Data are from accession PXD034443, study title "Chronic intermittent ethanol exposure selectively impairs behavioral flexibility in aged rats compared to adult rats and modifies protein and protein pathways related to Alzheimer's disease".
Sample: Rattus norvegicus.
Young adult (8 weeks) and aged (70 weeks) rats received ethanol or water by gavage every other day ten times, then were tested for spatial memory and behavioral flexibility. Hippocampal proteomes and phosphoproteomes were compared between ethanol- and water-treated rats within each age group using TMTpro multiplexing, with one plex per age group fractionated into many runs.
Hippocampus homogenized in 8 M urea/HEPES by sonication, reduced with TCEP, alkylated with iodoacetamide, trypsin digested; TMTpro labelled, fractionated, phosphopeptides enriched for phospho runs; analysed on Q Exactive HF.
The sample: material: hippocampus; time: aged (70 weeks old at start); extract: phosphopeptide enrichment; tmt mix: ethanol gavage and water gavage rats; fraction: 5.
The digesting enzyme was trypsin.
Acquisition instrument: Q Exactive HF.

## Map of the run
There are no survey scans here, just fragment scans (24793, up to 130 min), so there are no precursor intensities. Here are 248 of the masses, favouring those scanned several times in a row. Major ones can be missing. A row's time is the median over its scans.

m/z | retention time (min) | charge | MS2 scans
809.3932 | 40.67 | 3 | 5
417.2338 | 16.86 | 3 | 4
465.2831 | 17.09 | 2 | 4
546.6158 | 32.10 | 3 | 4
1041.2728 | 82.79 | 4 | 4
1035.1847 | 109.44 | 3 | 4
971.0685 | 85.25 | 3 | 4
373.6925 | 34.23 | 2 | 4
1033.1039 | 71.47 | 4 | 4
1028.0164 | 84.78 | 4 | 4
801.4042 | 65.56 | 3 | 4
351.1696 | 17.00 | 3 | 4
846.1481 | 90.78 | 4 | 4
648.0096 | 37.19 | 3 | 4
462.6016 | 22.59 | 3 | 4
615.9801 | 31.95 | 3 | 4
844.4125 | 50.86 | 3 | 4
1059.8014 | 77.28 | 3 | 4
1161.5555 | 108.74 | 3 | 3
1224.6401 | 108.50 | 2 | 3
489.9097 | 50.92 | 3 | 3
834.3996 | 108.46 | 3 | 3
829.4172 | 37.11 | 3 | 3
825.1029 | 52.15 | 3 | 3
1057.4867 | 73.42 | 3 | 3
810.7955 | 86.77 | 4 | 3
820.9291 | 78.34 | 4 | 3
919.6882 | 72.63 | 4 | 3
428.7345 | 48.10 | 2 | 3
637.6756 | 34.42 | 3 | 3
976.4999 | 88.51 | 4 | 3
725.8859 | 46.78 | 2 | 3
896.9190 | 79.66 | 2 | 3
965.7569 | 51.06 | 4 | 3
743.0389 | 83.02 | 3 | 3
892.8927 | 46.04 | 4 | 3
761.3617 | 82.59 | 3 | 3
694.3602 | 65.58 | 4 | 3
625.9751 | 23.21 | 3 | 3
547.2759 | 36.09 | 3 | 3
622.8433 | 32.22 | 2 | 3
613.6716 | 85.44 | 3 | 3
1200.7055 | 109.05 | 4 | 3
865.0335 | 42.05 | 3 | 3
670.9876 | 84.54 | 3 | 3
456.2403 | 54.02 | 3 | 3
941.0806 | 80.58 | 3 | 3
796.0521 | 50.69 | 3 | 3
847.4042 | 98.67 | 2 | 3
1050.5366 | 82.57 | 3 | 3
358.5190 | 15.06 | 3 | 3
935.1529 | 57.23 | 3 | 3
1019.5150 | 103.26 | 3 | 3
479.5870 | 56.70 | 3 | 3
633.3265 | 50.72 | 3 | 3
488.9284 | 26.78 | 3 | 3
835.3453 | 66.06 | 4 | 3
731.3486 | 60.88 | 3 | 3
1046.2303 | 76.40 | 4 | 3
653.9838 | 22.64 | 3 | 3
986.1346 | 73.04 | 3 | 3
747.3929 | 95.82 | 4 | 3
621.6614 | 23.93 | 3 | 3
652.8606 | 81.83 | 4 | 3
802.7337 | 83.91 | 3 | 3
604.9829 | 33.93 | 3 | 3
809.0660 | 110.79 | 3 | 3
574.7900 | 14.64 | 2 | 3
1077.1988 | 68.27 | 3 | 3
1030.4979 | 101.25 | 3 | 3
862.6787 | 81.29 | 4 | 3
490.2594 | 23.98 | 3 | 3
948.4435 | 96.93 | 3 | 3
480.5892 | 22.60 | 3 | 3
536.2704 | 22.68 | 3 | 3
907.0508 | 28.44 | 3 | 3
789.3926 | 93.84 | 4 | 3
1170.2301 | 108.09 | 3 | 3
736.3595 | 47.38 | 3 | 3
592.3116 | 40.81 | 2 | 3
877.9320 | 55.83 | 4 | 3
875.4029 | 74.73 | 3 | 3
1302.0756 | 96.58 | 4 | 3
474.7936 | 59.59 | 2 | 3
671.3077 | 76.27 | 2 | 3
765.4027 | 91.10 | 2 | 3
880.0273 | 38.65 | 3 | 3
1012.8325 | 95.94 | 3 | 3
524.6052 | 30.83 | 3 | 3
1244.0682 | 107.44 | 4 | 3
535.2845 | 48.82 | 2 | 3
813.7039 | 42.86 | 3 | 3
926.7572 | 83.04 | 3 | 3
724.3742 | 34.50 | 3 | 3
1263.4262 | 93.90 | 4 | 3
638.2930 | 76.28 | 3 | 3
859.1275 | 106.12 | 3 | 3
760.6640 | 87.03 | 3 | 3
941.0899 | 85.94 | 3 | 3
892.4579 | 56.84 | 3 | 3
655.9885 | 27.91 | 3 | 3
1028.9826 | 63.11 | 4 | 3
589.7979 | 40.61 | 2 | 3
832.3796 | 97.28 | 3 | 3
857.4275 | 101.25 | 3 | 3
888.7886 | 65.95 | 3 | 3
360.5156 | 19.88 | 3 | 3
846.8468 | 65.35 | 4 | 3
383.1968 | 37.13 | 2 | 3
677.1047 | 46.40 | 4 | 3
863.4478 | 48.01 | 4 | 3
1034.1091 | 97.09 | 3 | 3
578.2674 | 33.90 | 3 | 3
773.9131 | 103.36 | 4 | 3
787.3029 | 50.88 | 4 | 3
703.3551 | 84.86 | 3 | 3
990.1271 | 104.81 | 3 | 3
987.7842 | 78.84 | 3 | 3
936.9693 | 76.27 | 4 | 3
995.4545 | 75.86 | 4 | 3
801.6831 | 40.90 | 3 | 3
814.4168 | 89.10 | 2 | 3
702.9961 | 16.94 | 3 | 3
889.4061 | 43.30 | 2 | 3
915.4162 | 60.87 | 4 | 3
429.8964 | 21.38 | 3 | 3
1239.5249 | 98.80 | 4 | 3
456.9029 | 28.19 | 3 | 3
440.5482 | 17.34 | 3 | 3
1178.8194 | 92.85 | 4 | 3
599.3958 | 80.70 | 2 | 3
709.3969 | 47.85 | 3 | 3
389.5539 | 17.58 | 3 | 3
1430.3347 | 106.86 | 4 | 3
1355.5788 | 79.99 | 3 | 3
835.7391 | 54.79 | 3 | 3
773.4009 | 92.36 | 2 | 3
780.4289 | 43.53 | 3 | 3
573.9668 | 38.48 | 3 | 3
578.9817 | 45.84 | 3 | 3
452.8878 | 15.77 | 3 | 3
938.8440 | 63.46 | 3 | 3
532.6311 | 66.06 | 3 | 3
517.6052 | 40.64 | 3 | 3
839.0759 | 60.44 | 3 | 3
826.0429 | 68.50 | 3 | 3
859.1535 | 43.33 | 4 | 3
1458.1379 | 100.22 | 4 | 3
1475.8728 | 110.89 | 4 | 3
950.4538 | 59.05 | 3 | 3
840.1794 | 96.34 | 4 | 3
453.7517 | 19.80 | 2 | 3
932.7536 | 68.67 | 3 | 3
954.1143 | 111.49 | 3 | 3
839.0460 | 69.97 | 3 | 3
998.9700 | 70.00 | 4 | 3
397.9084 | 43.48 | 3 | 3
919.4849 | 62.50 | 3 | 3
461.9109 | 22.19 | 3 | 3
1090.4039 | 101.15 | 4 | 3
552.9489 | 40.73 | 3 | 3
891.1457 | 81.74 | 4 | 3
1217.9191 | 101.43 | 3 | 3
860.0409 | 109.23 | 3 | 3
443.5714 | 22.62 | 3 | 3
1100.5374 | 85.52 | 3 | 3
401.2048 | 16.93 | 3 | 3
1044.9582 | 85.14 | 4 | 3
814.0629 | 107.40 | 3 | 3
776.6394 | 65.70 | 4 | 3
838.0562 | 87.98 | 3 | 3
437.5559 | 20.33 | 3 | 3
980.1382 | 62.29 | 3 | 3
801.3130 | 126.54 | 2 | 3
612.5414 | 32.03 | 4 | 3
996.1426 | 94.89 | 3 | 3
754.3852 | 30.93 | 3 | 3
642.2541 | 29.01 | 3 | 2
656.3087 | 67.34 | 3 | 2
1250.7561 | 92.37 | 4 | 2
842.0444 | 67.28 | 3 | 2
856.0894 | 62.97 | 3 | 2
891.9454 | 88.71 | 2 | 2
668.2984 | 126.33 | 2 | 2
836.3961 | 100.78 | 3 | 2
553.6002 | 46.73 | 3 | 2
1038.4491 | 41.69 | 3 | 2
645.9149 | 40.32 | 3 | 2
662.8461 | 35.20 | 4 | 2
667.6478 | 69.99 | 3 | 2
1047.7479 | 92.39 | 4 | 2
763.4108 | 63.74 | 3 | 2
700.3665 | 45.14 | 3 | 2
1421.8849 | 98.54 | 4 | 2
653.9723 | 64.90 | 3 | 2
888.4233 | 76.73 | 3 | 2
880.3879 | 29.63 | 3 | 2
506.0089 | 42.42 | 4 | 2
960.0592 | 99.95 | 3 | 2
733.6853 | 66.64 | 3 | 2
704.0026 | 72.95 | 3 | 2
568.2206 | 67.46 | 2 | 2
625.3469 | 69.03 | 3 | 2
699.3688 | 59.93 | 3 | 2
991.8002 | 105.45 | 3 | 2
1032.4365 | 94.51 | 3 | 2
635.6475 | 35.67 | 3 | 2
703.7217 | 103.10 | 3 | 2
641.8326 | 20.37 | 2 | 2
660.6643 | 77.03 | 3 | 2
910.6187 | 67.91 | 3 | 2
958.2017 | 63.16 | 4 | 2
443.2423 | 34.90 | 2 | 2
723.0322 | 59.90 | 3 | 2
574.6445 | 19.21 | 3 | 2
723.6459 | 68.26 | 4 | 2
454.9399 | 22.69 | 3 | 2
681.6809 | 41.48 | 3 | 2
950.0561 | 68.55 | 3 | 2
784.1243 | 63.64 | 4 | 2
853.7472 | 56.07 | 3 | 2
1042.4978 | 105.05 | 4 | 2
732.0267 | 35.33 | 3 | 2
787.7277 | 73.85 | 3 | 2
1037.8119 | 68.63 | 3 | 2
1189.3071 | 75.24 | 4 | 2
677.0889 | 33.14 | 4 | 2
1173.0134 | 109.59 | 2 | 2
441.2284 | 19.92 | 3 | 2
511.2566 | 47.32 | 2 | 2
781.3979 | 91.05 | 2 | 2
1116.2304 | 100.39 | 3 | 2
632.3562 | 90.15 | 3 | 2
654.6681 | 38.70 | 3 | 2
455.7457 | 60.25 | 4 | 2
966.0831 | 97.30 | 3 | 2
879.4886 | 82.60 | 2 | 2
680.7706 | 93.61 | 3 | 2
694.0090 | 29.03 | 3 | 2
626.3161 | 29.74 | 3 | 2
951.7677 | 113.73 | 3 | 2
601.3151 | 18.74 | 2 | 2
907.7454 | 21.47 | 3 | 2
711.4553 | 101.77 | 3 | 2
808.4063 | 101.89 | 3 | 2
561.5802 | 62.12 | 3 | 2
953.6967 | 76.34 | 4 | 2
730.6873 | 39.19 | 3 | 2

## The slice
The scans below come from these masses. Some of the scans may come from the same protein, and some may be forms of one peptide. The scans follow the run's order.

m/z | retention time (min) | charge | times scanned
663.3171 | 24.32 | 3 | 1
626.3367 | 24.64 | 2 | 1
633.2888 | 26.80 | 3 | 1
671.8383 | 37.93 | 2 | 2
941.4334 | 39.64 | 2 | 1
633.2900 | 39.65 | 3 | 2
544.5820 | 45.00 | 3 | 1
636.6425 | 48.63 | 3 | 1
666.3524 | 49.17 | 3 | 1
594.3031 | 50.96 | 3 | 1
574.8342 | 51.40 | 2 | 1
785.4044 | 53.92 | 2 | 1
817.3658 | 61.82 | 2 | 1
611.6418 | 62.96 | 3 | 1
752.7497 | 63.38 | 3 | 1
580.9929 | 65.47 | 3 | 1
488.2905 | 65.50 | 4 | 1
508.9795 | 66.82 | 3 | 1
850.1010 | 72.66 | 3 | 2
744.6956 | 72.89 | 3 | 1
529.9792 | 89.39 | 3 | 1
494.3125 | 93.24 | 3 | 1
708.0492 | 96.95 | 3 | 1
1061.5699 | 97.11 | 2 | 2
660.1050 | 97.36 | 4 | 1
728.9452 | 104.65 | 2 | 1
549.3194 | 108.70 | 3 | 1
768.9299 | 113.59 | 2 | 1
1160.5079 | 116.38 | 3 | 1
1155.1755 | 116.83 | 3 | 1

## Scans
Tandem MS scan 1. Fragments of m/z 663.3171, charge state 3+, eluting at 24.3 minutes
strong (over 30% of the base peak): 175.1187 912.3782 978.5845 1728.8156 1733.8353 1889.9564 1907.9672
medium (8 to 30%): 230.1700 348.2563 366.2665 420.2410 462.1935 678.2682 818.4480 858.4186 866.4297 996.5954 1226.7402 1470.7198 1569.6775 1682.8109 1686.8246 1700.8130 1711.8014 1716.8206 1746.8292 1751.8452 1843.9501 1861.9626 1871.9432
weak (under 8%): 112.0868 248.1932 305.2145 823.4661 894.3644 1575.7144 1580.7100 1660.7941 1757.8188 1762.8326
Ions assigned: nothing assigned
Ranking: unassigned

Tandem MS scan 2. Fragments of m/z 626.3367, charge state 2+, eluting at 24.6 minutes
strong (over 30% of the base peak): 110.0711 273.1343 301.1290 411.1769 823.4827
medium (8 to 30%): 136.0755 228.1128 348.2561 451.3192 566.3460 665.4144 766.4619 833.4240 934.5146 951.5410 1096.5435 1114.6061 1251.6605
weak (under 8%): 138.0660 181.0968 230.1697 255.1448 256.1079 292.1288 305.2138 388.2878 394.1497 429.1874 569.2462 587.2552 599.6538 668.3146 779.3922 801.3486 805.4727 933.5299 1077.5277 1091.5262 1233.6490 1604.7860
Ions assigned: immonium H at 110.0711, immonium Y at 136.0755, a2 at 273.1343, internal YQ at 292.1288, b2 at 301.1290, intact tag at 305.2138, b3-H2O at 411.1769, b3 at 429.1874, y1 at 451.3192, y2 at 566.3460, b5-H2O at 569.2462, b5 at 587.2552, y3 at 665.4144, b6-H2O at 668.3146, y4 at 766.4619, b7 at 801.3486, y5-H2O at 805.4727, y5 at 823.4827, y6-H2O at 933.5299, y6-NH3 at 934.5146, y6 at 951.5410, y7 at 1114.6061, precursor at 1251.6605
Ranking:
1. HYQGTVDK[+304.2071] (0.99)

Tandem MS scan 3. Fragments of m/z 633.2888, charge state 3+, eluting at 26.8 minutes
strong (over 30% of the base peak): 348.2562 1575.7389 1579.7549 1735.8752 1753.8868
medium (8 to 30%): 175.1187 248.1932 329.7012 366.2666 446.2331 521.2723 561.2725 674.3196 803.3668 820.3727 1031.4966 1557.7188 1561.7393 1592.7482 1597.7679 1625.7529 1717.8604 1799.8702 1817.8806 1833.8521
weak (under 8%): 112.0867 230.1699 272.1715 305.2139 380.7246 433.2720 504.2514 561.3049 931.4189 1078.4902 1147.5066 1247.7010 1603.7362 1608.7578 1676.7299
Ions assigned: immonium R-NH3 at 112.0867, y1 at 175.1187, intact tag at 305.2139, b3-H3PO4 2+ at 329.7012, b1 at 433.2720, y5 at 504.2514, y7-CH4SO at 674.3196, y8-CH4SO at 803.3668, y9-CH4SO at 931.4189, b5 at 1031.4966, y10-CH4SO at 1078.4902, b12-H3PO4 at 1625.7529
Ranking:
1. [+304.2071]-QRS[+79.9663]FQESM[+15.9949]GQGSR (0.85)

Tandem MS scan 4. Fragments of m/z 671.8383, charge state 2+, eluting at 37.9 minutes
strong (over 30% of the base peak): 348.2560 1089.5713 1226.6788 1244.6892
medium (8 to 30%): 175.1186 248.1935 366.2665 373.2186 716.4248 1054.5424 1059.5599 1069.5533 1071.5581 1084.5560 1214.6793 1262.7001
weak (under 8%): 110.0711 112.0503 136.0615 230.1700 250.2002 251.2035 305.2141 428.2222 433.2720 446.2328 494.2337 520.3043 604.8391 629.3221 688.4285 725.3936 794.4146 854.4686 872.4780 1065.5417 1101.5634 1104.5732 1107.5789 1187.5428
Ions assigned: y1 at 175.1186, intact tag at 305.2141, y3 at 373.2186, b1 at 433.2720, b2 at 520.3043, a4 at 688.4285, b4 at 716.4248, y7-H3PO4 at 725.3936, b6-H3PO4 at 872.4780
Ranking:
1. [+304.2071]-QSPVSS[+79.9663]PTR (0.80)
2. [+304.2071]-QSPVS[+79.9663]SPTR (0.10)

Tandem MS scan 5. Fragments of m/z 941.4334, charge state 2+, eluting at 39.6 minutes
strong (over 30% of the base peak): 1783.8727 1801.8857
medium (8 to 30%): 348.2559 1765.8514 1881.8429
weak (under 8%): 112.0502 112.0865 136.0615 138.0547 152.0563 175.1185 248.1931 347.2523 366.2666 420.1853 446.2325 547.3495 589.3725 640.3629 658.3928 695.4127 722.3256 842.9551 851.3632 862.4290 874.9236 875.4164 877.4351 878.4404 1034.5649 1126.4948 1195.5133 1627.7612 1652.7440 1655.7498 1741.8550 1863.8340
Ions assigned: immonium R-NH3 at 112.0865, y1 at 175.1185, b2 at 589.3725, b3-H3PO4 at 658.3928, y7 at 722.3256, y8 at 851.3632, y10 at 1126.4948, y11-H3PO4 at 1195.5133, precursor at 1881.8429
Ranking:
1. [+304.2071]-QRS[+79.9663]FQESMGQGSR (0.90)

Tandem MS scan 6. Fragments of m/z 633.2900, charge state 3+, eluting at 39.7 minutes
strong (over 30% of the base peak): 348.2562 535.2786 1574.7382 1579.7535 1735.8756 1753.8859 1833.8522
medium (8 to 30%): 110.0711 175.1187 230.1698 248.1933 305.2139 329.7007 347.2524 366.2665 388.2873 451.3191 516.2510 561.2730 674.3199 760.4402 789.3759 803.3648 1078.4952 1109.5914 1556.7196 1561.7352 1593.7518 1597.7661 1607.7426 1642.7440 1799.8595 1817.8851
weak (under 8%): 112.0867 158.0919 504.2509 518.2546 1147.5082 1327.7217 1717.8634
Ions assigned: immonium R-NH3 at 112.0867, y1-NH3 at 158.0919, y1 at 175.1187, intact tag at 305.2139, b3-H3PO4 2+ at 329.7007, y5 at 504.2509, b5 2+ at 516.2510, y7-CH4SO at 674.3199, y8-CH4SO at 803.3648, y10-CH4SO at 1078.4952
Ranking:
1. [+304.2071]-QRS[+79.9663]FQESM[+15.9949]GQGSR (0.85)

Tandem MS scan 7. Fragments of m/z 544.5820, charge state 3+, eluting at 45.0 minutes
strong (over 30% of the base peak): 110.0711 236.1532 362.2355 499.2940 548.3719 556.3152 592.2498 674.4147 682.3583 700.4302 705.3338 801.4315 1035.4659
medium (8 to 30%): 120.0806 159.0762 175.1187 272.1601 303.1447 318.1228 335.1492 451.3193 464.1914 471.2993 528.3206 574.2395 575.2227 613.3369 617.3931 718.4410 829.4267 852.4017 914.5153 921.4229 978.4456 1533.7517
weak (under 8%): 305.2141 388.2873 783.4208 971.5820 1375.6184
Ions assigned: immonium H at 110.0711, immonium F at 120.0806, y1 at 175.1187, intact tag at 305.2141, y2-NH3 at 318.1228, y2 at 335.1492, b1 at 362.2355, y3 at 464.1914, a2 at 471.2993, b2 at 499.2940, a3 at 528.3206, b3 at 556.3152, y4-H2O at 574.2395, y4-NH3 at 575.2227, y4 at 592.2498, b4 at 613.3369, b5-H3PO4 at 682.3583, y5 at 705.3338, b6-H3PO4 at 829.4267, y6 at 852.4017, y7-H3PO4 at 921.4229, y8-H3PO4 at 978.4456, y9-H3PO4 at 1035.4659
Ranking:
1. [+304.2071]-GHGGS[+79.9663]FIQEC[+57.0215]R (0.99)

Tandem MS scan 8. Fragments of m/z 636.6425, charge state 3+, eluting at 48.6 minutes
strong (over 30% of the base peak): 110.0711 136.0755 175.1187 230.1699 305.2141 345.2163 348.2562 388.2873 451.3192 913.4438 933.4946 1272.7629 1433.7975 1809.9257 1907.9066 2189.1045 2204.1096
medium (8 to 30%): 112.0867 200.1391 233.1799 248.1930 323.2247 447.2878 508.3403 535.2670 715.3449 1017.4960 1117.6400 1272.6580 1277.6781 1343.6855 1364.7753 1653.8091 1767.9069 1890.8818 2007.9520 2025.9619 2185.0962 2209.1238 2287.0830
Ions assigned: immonium R-NH3 at 112.0867, immonium Y at 136.0755, y1 at 175.1187, intact tag at 305.2141, b3 2+ at 345.2163, b5 at 933.4946, precursor at 1907.9066
Ranking:
1. [+304.2071]-RLDEDLAGY[+79.9663]C[+57.0215]RR (0.90)

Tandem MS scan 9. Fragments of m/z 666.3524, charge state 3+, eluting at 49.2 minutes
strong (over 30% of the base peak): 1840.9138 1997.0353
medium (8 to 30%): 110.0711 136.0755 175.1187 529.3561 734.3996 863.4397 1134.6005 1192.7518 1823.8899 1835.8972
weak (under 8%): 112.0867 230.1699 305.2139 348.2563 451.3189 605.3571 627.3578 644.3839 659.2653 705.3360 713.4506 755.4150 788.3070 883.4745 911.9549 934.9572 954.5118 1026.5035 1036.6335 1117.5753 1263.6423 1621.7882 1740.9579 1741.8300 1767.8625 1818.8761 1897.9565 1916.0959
Ions assigned: immonium R-NH3 at 112.0867, immonium Y at 136.0755, y1 at 175.1187, intact tag at 305.2139, a1 at 348.2563, y4 at 529.3561, b4 at 605.3571, y5-NH3 at 627.3578, y5 at 644.3839, b5 at 734.3996, y6-NH3 at 755.4150, b6 at 863.4397, y7-NH3 at 883.4745, y8-NH3 at 954.5118, b7 at 1026.5035, y9-NH3 at 1117.5753, y9 at 1134.6005, y10 at 1263.6423, y14 at 1621.7882, precursor at 1997.0353
Ranking:
1. [+304.2071]-ATGAEEYAQQDVVRR (0.99)

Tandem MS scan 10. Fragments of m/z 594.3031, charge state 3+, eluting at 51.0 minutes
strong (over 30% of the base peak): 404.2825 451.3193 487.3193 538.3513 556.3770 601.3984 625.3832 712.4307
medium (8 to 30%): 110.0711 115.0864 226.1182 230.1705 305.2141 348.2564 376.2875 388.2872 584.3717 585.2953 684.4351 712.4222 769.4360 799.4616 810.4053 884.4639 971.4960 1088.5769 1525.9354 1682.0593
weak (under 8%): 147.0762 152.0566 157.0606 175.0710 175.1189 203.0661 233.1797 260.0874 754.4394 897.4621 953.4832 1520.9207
Ions assigned: internal SS-CO at 147.0762, internal SS-H2O at 157.0606, internal SS at 175.0710, internal SD at 203.0661, internal PQ at 226.1182, internal SDG at 260.0874, intact tag at 305.2141, a1 at 376.2875, b1 at 404.2825, y1 at 451.3193, b2-H3PO4 at 487.3193, y2 at 538.3513, b3-H3PO4 at 584.3717, b2 at 585.2953, y3 at 625.3832, y4 at 712.4222, b4-H3PO4 at 712.4307, y5 at 769.4360, b5-H3PO4 at 799.4616, b4 at 810.4053, y6 at 884.4639, y7-H2O at 953.4832, y7 at 971.4960
Ranking:
1. [+304.2071]-VT[+79.9663]PQSDGSSSK[+304.2071] (0.99)

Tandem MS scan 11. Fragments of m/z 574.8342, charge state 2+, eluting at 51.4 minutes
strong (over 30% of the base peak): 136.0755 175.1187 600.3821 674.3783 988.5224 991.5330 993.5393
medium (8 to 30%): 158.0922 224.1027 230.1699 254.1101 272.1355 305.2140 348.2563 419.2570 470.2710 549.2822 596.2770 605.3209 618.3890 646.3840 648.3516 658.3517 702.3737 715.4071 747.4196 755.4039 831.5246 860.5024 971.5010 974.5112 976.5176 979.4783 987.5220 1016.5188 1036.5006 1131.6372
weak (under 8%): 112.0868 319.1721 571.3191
Ions assigned: immonium R-NH3 at 112.0868, y1-NH3 at 158.0922, y1 at 175.1187, y2-NH3 at 272.1355, intact tag at 305.2140, b2 at 549.2822, y5 at 600.3821, b3 at 648.3516, y6 at 715.4071, b4 at 747.4196, b5 at 860.5024
Ranking:
1. [+304.2071]-EDVVLNR (0.99)

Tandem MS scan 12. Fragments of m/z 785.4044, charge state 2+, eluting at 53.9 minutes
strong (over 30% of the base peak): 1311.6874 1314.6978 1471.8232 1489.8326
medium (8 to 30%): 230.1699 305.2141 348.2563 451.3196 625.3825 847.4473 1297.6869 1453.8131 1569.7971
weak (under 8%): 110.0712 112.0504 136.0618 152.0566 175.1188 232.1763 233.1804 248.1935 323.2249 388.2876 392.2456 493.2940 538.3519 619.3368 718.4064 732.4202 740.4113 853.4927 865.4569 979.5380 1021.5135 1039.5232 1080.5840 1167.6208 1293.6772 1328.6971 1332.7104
Ions assigned: intact tag at 305.2141, b1 at 392.2456, y1 at 451.3196, b2 at 493.2940, y2 at 538.3519, b4-H3PO4 at 619.3368, y3 at 625.3825, b5-H3PO4 at 732.4202, y4 at 740.4113, b6-H3PO4 at 847.4473, y5 at 853.4927, y7-H3PO4 at 979.5380, b8-H3PO4 at 1021.5135, y8-H3PO4 at 1080.5840, precursor at 1569.7971
Ranking:
1. [+304.2071]-STGS[+79.9663]LDSSK[+304.2071] (0.99)

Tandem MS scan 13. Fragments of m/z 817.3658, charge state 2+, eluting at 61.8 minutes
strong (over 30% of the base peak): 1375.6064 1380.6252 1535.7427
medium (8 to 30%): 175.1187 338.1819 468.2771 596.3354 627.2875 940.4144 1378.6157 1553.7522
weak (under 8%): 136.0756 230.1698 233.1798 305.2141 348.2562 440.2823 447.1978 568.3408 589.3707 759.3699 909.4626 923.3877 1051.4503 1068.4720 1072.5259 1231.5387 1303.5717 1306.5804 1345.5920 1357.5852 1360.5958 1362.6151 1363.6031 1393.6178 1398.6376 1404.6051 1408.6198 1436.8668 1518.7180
Ions assigned: immonium Y at 136.0756, y1 at 175.1187, intact tag at 305.2141, y2 at 338.1819, a1 at 440.2823, b1 at 468.2771, a2 at 568.3408, b2 at 596.3354, y5-H3PO4 at 627.2875, b5 at 909.4626, y8-H3PO4 at 940.4144, y9-H3PO4 at 1068.4720, b6 at 1072.5259
Ranking:
1. [+304.2071]-YQPSEYGS[+79.9663]YR (0.99)

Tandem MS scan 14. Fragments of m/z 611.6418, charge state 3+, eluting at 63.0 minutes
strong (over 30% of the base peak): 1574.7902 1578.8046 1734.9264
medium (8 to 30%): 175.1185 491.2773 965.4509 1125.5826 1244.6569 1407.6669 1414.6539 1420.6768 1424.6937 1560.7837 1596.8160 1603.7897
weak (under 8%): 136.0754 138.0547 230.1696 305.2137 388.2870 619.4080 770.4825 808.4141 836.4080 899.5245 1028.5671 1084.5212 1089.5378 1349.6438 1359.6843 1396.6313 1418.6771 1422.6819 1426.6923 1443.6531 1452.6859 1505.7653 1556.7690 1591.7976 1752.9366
Ions assigned: immonium Y at 136.0754, y1 at 175.1185, intact tag at 305.2137, b2 at 491.2773, y3 at 770.4825, b5-H3PO4 at 836.4080, y4 at 899.5245, b6-H3PO4 at 965.4509, y5 at 1028.5671, y7-H3PO4 at 1244.6569, y8-H3PO4 at 1359.6843
Ranking:
1. [+304.2071]-ADFS[+79.9663]EEYK[+304.2071]R (0.99)

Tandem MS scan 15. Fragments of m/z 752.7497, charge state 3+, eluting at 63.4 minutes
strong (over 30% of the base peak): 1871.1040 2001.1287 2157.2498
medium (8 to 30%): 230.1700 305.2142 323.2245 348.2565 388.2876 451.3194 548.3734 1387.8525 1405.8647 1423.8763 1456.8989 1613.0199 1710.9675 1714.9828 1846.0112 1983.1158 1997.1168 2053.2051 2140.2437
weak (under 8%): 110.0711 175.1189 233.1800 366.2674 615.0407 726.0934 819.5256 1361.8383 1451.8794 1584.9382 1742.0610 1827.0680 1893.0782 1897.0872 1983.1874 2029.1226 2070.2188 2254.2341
Ions assigned: intact tag at 305.2142, b6 at 1613.0199, b7 at 1742.0610, b8 at 1871.1040, b10-H3PO4 at 2053.2051
Ranking:
1. [+304.2071]-K[+304.2071]LNK[+304.2071]TDEEIS[+79.9663]S (0.85)

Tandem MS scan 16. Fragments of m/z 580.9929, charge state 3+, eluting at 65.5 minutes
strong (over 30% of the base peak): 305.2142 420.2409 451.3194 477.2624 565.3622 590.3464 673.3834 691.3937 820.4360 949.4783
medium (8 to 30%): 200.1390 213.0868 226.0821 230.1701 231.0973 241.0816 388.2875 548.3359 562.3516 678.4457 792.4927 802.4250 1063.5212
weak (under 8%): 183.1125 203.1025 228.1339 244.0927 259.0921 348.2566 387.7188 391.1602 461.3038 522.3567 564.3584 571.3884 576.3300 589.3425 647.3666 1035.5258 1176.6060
Ions assigned: internal NL-CO at 200.1390, internal TE-CO at 203.1025, internal TE-H2O at 213.0868, internal EN-H2O at 226.0821, internal NL at 228.1339, internal TE at 231.0973, internal EE-H2O at 241.0816, internal EN at 244.0927, internal EE at 259.0921, intact tag at 305.2142, b1 at 420.2409, y1 at 451.3194, b2 at 477.2624, y2-NH3 at 548.3359, a3 at 562.3516, y2 at 565.3622, b3 at 590.3464, b4-H2O at 673.3834, y3 at 678.4457, b4 at 691.3937, y4 at 792.4927, b5-H2O at 802.4250, b5 at 820.4360, b6 at 949.4783, a7 at 1035.5258, b7 at 1063.5212, b8 at 1176.6060
Ranking:
1. [+304.2071]-N[+0.9840]GITEENLNK[+304.2071] (0.99)

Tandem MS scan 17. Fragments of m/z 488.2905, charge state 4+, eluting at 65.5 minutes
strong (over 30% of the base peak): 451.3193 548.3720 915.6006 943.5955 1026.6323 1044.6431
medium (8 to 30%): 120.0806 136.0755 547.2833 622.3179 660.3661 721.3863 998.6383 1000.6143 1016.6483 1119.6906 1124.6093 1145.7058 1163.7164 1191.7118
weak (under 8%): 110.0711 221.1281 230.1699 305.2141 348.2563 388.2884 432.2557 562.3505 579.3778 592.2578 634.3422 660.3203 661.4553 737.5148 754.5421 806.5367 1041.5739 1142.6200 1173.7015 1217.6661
Ions assigned: immonium H at 110.0711, immonium F at 120.0806, intact tag at 305.2141, y1 at 451.3193, y2 at 548.3720, y3 at 661.4553, b1 at 737.5148, b2-H3PO4 at 806.5367, b3-H3PO4 at 943.5955, b3 at 1041.5739, b4-H3PO4 at 1044.6431, b4-H2O at 1124.6093, b4 at 1142.6200, b5-H3PO4 at 1191.7118
Ranking:
1. [+304.2071]-K[+304.2071]S[+79.9663]HTFLPK[+304.2071] (0.98)

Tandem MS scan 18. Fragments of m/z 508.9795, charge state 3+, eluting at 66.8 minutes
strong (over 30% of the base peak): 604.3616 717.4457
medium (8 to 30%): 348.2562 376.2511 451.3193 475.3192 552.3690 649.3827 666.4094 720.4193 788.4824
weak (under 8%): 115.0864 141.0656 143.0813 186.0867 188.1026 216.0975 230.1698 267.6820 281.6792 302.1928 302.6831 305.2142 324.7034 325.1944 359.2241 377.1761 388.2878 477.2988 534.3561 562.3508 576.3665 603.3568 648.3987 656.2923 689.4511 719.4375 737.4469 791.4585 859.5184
Ions assigned: internal AA-CO at 115.0864, internal AA at 143.0813, internal AN at 186.0867, internal NT-CO at 188.1026, internal NT at 216.0975, y2-H2O 2+ at 267.6820, intact tag at 305.2142, y3-H2O 2+ at 324.7034, y3-NH3 2+ at 325.1944, a1 at 348.2562, b1 at 376.2511, y1 at 451.3193, b2 at 475.3192, y2-H2O at 534.3561, y2 at 552.3690, a3 at 576.3665, b3 at 604.3616, y3-H2O at 648.3987, y3-NH3 at 649.3827, y3 at 666.4094, a4 at 689.4511, b4 at 717.4457, y4-H2O at 719.4375, y4-NH3 at 720.4193, y4 at 737.4469, b5 at 788.4824, y5-NH3 at 791.4585, b6 at 859.5184
Ranking:
1. [+304.2071]-AVELAANTK[+304.2071] (0.99)

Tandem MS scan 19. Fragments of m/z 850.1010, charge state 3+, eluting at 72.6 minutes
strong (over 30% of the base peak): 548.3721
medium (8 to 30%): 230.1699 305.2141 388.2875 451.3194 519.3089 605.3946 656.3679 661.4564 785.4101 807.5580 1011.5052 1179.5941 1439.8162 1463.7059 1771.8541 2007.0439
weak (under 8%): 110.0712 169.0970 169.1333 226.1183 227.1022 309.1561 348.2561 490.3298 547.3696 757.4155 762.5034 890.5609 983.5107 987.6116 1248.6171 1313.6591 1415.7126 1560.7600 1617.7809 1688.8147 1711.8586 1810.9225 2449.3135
Ions assigned: intact tag at 305.2141, y1 at 451.3194, b3 at 656.3679, y8-H2O at 1248.6171, b13-NH3 at 1463.7059, b14-NH3 at 1560.7600
Ranking:
1. [+304.2071]-TSYSPGGQAAGAQPDM[+15.9949]WAK[+304.2071] isolated at M+1 (0.25)
2. [+304.2071]-VDGGC[+57.0215]RSRNSSSM[+15.9949]PTSPK[+304.2071] isolated at M+1 (0.25)
3. [+304.2071]-TSYSP[+15.9949]GGQAAGAQPDMWAK[+304.2071] isolated at M+1 (0.10)

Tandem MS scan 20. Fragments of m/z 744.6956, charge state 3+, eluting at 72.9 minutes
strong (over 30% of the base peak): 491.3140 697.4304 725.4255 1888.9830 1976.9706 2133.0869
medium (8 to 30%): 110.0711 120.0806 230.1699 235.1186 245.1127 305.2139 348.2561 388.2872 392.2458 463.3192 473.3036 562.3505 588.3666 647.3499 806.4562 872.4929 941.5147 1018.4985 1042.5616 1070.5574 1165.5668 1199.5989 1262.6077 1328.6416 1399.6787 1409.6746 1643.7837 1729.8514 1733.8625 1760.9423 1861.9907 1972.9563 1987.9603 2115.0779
Ions assigned: immonium H at 110.0711, immonium F at 120.0806, internal PH at 235.1186, y2 at 245.1127, intact tag at 305.2139, b1 at 392.2458, a2 at 463.3192, b2-H2O at 473.3036, b2 at 491.3140, internal EK[+304.2071] at 562.3505, b3 at 588.3666, a4 at 697.4304, b4 at 725.4255, y4 at 806.4562, b5 at 872.4929, b6-H3PO4 at 941.5147, b7-H3PO4 at 1070.5574, b8-H3PO4 at 1199.5989, y8-H3PO4 at 1262.6077, b9-H3PO4 at 1328.6416, y9-H3PO4 at 1409.6746, y11-H3PO4 at 1643.7837, b10-H3PO4 at 1760.9423, b11 at 1987.9603
Ranking:
1. [+304.2071]-SVPHFS[+79.9663]EEEK[+304.2071]EPE (0.99)

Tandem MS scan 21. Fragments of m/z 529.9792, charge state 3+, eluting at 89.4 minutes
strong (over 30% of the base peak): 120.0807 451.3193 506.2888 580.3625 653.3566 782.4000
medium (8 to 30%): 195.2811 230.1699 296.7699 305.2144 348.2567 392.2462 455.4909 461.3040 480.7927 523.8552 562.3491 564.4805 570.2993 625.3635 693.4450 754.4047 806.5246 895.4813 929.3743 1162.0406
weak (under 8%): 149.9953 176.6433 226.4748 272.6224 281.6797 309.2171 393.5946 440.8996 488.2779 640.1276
Ions assigned: immonium F at 120.0807, y2-H2O 2+ at 281.6797, intact tag at 305.2144, b1 at 392.2462, y1 at 451.3193, b2-H2O at 488.2779, b2 at 506.2888, y2-H2O at 562.3491, y2 at 580.3625, a3 at 625.3635, b3 at 653.3566, y3 at 693.4450, a4 at 754.4047, b4 at 782.4000, y4 at 806.5246, b5 at 895.4813
Ranking:
1. [+304.2071]-SNFELLEK[+304.2071] (0.99)

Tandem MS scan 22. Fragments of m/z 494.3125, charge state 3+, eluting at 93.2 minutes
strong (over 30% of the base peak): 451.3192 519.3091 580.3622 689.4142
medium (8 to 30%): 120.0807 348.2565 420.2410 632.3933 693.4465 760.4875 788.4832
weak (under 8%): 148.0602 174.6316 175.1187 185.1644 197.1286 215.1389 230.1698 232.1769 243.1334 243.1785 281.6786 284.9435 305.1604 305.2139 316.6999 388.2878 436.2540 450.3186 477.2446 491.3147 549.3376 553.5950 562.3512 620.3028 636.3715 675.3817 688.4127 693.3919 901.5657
Ions assigned: internal LE-CO at 215.1389, internal LE at 243.1334, y2-H2O 2+ at 281.6786, intact tag at 305.2139, b1 at 420.2410, y1 at 451.3192, a2 at 491.3147, b2 at 519.3091, y2-H2O at 562.3512, y2 at 580.3622, b3 at 632.3933, b4 at 689.4142, y3 at 693.4465, a5 at 760.4875, b5 at 788.4832, b6 at 901.5657
Ranking:
1. [+304.2071]-DVIGVLEK[+304.2071] (0.99)

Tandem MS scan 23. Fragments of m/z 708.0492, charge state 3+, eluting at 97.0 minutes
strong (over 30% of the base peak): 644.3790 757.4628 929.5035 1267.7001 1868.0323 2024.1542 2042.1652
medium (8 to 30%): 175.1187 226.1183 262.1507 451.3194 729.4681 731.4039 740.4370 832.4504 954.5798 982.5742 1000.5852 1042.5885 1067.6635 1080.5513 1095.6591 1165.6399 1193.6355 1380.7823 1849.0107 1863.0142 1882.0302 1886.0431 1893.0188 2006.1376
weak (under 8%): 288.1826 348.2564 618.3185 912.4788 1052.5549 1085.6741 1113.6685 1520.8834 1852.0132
Ions assigned: y1 at 175.1187, internal PQ at 226.1183, y2 at 262.1507, b2 2+ at 288.1826, y5 at 618.3185, b3-H3PO4 at 644.3790, y6 at 731.4039, b4-H3PO4 at 757.4628, y7 at 832.4504, y8-NH3 at 912.4788, y8 at 929.5035, b6-H3PO4 at 982.5742, y9 at 1042.5885, a6 at 1052.5549, b6 at 1080.5513, b7-H3PO4 at 1095.6591, a7 at 1165.6399, b7 at 1193.6355, y11 at 1267.7001, y12 at 1380.7823, b11-H3PO4 at 1520.8834
Ranking:
1. [+304.2071]-RNS[+79.9663]LPQIPTLNLESR (0.99)

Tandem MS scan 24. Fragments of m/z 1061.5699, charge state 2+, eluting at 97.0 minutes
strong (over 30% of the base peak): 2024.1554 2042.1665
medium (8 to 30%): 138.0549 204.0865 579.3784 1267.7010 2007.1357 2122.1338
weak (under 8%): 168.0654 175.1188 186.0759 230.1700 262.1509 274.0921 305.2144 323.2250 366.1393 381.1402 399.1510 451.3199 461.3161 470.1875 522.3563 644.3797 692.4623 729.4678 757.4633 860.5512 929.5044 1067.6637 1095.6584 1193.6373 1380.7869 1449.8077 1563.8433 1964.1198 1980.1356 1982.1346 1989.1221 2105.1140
Same neutral mass as scan 23, in a different charge state and at about the same time. Shared peaks include that scan's b7, y1, y2, y8, y11 and y12.
Ions assigned: y1 at 175.1188, y2 at 262.1509, intact tag at 305.2144, b1 at 461.3161, b3-H3PO4 at 644.3797, b4-H3PO4 at 757.4633, y8 at 929.5044, b7-H3PO4 at 1095.6584, b7 at 1193.6373, y11 at 1267.7010, y12 at 1380.7869, y13-H3PO4 at 1449.8077, y14-H3PO4 at 1563.8433, precursor at 2122.1338
Ranking:
1. [+304.2071]-RNS[+79.9663]LPQIPTLNLESR (0.99)

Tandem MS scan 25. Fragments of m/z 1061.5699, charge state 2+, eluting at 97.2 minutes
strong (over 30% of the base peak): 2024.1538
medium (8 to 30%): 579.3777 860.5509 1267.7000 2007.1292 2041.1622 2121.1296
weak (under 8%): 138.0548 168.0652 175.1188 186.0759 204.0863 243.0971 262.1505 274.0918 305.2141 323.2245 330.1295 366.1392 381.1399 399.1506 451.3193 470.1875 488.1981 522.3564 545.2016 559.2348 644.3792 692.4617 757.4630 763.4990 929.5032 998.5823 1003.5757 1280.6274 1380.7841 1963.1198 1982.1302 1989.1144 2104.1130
The same precursor as scan 24 and at about the same time. Recurring here: that scan's y1, y2, y8, y11 and y12.
Ions assigned: y1 at 175.1188, y2 at 262.1505, intact tag at 305.2141, b3-H3PO4 at 644.3792, b4-H3PO4 at 757.4630, y8 at 929.5032, y11 at 1267.7000, y12 at 1380.7841
Ranking:
1. [+304.2071]-RNS[+79.9663]LPQIPTLNLESR (0.90)

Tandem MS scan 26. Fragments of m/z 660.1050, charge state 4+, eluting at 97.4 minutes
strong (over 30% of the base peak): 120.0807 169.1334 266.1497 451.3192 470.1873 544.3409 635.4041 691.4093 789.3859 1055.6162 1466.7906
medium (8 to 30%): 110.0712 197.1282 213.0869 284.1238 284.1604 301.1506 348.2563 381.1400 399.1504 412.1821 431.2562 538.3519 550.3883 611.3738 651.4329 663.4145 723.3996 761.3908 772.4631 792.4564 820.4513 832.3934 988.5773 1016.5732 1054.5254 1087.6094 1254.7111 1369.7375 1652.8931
Ions assigned: immonium H at 110.0712, immonium F at 120.0807, internal PV-CO at 169.1334, internal PV at 197.1282, internal PD at 213.0869, internal PVS-H2O at 266.1497, internal PDA at 284.1238, internal PVS at 284.1604, internal PDAQ at 412.1821, b2-H3PO4 at 431.2562, y1 at 451.3192, y2 at 538.3519, b3-H3PO4 at 544.3409, y3 at 635.4041, b4-H3PO4 at 691.4093, a4 at 761.3908, y4 at 772.4631, b4 at 789.3859, b7-H2O at 1054.5254, y7 at 1055.6162, y9 at 1254.7111, y10 at 1369.7375, y11 at 1466.7906, y13 at 1652.8931
Ranking:
1. [+304.2071]-GS[+79.9663]IFPVSVPDAQPSVHPSK[+304.2071] (0.99)

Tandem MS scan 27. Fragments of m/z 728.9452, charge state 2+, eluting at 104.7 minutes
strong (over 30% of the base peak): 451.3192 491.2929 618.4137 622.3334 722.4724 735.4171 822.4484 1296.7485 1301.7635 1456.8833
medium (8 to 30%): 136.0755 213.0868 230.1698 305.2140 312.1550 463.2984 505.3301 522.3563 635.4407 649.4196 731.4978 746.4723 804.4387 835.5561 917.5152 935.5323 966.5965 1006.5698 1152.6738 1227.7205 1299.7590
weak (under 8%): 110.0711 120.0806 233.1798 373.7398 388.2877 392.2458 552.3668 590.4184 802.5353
Ions assigned: intact tag at 305.2140, y1 at 451.3192, a1 at 463.2984, b1 at 491.2929, y2-NH3 at 505.3301, y2 at 522.3563, y3-NH3 at 618.4137, b2 at 622.3334, y3 at 635.4407, y4 at 722.4724, b3 at 735.4171, b4-H2O at 804.4387, b4 at 822.4484, y5 at 835.5561, b5-H2O at 917.5152, b5 at 935.5323, y6 at 966.5965, b6 at 1006.5698, precursor at 1456.8833
Ranking:
1. [+304.2071]-WMLSLAK[+304.2071] (0.99)

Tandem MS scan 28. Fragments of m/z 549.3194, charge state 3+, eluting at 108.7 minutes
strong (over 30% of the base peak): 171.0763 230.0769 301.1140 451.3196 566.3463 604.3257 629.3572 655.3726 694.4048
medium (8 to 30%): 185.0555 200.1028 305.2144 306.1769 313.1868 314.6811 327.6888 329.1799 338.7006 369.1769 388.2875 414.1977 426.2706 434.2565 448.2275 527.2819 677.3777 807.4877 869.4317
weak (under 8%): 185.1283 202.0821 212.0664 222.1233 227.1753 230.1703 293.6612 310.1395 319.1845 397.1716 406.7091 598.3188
Ions assigned: internal AL at 185.1283, internal AQ at 200.1028, a2 at 202.0821, b2-H2O at 212.0664, internal LL at 227.1753, b2 at 230.0769, b3 at 301.1140, intact tag at 305.2144, internal LAQ at 313.1868, y3-H2O 2+ at 338.7006, b4-NH3 at 397.1716, b4 at 414.1977, internal LLAQ at 426.2706, y1 at 451.3196, b5 at 527.2819, y2 at 566.3463, b6 at 598.3188, y3-NH3 at 677.3777, y3 at 694.4048, y4 at 807.4877
Ranking:
1. DNALLAQLIQDK[+304.2071] (0.99)

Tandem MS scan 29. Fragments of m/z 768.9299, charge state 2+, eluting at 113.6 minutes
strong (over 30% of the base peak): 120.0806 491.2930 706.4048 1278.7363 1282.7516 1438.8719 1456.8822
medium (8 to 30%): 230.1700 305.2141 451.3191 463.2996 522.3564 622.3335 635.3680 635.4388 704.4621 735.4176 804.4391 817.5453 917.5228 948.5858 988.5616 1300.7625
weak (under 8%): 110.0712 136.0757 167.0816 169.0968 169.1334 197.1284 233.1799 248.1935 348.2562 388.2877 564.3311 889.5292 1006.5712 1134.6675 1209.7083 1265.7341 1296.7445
Against scan 27, this peptide measures about 79.97 Da heavier. The peaks in common include scan 27's b1, b2, b3, y1, y2 and y3.
Ions assigned: intact tag at 305.2141, y1 at 451.3191, a1 at 463.2996, b1 at 491.2930, y2 at 522.3564, b2 at 622.3335, y3 at 635.4388, y4-H3PO4 at 704.4621, b3 at 735.4176, b4-H3PO4 at 804.4391, y5-H3PO4 at 817.5453, b5-H3PO4 at 917.5228, y6-H3PO4 at 948.5858, b6-H3PO4 at 988.5616
Ranking:
1. [+304.2071]-WMLS[+79.9663]LAK[+304.2071] (0.99)

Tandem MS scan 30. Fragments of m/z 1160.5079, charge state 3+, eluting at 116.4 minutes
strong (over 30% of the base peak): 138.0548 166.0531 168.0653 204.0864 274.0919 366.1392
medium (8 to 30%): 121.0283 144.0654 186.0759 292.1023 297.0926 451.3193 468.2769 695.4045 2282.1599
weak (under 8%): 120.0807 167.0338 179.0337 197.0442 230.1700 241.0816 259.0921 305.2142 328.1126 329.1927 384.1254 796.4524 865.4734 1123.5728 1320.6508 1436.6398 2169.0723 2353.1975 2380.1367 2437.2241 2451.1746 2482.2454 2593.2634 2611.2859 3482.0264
Ions assigned: immonium F at 120.0807, y1 at 166.0531, y2 at 297.0926, intact tag at 305.2142, y3 at 384.1254, b1 at 468.2769, b4 at 695.4045, b5 at 796.4524, b6-H3PO4 at 865.4734, b10-H2O at 1436.6398, b17-H3PO4 at 2169.0723, b18-H3PO4 at 2282.1599, b19-H3PO4 at 2353.1975, b18 at 2380.1367, b19 at 2451.1746, b20-H3PO4 at 2482.2454, b21-H3PO4 at 2611.2859
Ranking:
1. [+304.2071]-YGGITS[+79.9663]FENTAIEVDREIAEEEEESMM[+15.9949] (0.85)

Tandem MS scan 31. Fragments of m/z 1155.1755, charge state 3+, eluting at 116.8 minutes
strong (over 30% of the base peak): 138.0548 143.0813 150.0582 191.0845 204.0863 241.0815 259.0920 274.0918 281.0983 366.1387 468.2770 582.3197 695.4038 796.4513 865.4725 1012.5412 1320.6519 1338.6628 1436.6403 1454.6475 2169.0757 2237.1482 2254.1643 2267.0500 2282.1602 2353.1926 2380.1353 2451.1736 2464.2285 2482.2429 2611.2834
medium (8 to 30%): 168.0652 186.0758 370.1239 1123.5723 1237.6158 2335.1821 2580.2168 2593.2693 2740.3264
Compared with scan 30, this peptide measures about 16.00 Da lighter. The peaks in common include scan 30's b1, b4, b5, b18 and b19. Shifted by that mass: scan 30's y1 to 150.0582, y2 to 281.0983.
Ions assigned: y1 at 150.0582, internal EE-H2O at 241.0815, internal EE at 259.0920, y2 at 281.0983, b1 at 468.2770, b3 at 582.3197, b4 at 695.4038, b5 at 796.4513, b6-H3PO4 at 865.4725, b7-H3PO4 at 1012.5412, b10-H2O at 1436.6403, b10 at 1454.6475, b17-H3PO4 at 2169.0757, b17 at 2267.0500, b18-H3PO4 at 2282.1602, b19-H3PO4 at 2353.1926, b18 at 2380.1353, b19 at 2451.1736, b20-H3PO4 at 2482.2429, b20 at 2580.2168, b21-H3PO4 at 2611.2834, b22-H3PO4 at 2740.3264
Ranking:
1. [+304.2071]-YGGITS[+79.9663]FENTAIEVDREIAEEEEESMM (0.98)

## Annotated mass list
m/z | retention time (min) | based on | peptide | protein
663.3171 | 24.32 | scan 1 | not assigned | -
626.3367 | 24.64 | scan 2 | HYQGTVDK[+304.2071] | Stxbp1
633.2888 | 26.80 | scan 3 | [+304.2071]-QRS[+79.9663]FQESM[+15.9949]GQGSR | Prickle2
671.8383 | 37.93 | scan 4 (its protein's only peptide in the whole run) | [+304.2071]-QSPVSS[+79.9663]PTR (site uncertain) | Pcyt1b (rests on one peptide)
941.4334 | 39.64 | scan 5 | [+304.2071]-QRS[+79.9663]FQESMGQGSR | Prickle2
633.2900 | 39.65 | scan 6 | [+304.2071]-QRS[+79.9663]FQESM[+15.9949]GQGSR | Prickle2
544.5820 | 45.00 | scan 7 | [+304.2071]-GHGGS[+79.9663]FIQEC[+57.0215]R | Prickle2
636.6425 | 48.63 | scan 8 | [+304.2071]-RLDEDLAGY[+79.9663]C[+57.0215]RR | Cnp
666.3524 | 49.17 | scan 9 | [+304.2071]-ATGAEEYAQQDVVRR | Cnp
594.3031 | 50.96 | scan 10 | [+304.2071]-VT[+79.9663]PQSDGSSSK[+304.2071] | Hspa4
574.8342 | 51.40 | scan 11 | [+304.2071]-EDVVLNR | Ptk2b
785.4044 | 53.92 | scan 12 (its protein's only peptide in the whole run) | [+304.2071]-STGS[+79.9663]LDSSK[+304.2071] | Sipa1l2 (rests on one peptide)
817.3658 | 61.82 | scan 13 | [+304.2071]-YQPSEYGS[+79.9663]YR | Slc6a7
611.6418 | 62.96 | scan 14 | [+304.2071]-ADFS[+79.9663]EEYK[+304.2071]R | Cnp
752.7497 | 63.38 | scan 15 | [+304.2071]-K[+304.2071]LNK[+304.2071]TDEEIS[+79.9663]S | Stxbp1
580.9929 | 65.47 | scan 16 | [+304.2071]-N[+0.9840]GITEENLNK[+304.2071] | Stxbp1
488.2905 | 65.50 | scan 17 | [+304.2071]-K[+304.2071]S[+79.9663]HTFLPK[+304.2071] | Cnp
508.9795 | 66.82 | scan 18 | [+304.2071]-AVELAANTK[+304.2071] | Tkt
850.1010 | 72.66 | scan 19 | [+304.2071]-TSYSPGGQAAGAQPDM[+15.9949]WAK[+304.2071] isolated at M+1 (only a guess) | Prickle2, if the peptide is right
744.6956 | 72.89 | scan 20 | [+304.2071]-SVPHFS[+79.9663]EEEK[+304.2071]EPE | Scg5
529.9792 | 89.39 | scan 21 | [+304.2071]-SNFELLEK[+304.2071] | Ptk2b
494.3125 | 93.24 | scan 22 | [+304.2071]-DVIGVLEK[+304.2071] | Ptk2b
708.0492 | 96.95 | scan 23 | [+304.2071]-RNS[+79.9663]LPQIPTLNLESR | Ptk2b
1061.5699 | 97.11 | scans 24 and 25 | [+304.2071]-RNS[+79.9663]LPQIPTLNLESR | Ptk2b
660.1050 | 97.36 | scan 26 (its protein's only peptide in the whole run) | [+304.2071]-GS[+79.9663]IFPVSVPDAQPSVHPSK[+304.2071] | Itpr2 (rests on one peptide)
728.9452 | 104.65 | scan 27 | [+304.2071]-WMLSLAK[+304.2071] | Cnp
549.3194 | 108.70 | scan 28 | DNALLAQLIQDK[+304.2071] | Stxbp1
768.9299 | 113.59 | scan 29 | [+304.2071]-WMLS[+79.9663]LAK[+304.2071] | Cnp
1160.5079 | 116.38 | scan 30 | [+304.2071]-YGGITS[+79.9663]FENTAIEVDREIAEEEEESMM[+15.9949] | Slc6a7
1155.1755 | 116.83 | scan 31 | [+304.2071]-YGGITS[+79.9663]FENTAIEVDREIAEEEEESMM | Slc6a7

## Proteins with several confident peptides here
- Scans 2, 15, 16 and 28: 4 peptides of Syntaxin-binding protein 1 (Stxbp1, P61765). These scans cover residues 197-208, 357-364, 416-425 and 584-594 of its 594 residues.
- Scans 3, 5, 6 and 7: 2 peptides of Prickle planar cell polarity protein 2 (Prickle2, A0ABK0LLG8). These scans cover residues 459-469 and 732-744 of its 847 residues. Scan 19 may belong here too.
- Scans 8, 9, 14, 17, 27 and 29: 5 peptides of 2',3'-cyclic-nucleotide 3'-phosphodiesterase (Cnp, P13233). These scans cover residues 8-15, 94-113, 261-275 and 379-385 of its 420 residues.
- Scans 11, 21, 22, 23, 24 and 25: 4 peptides of Protein-tyrosine kinase 2-beta (Ptk2b, P70600). These scans cover residues 199-206, 373-387, 423-429 and 633-640 of its 1009 residues.
- Scans 13, 30 and 31: 2 peptides of Sodium-dependent proline transporter (Slc6a7, P28573). These scans cover residues 521-530 and 611-637 of its 637 residues.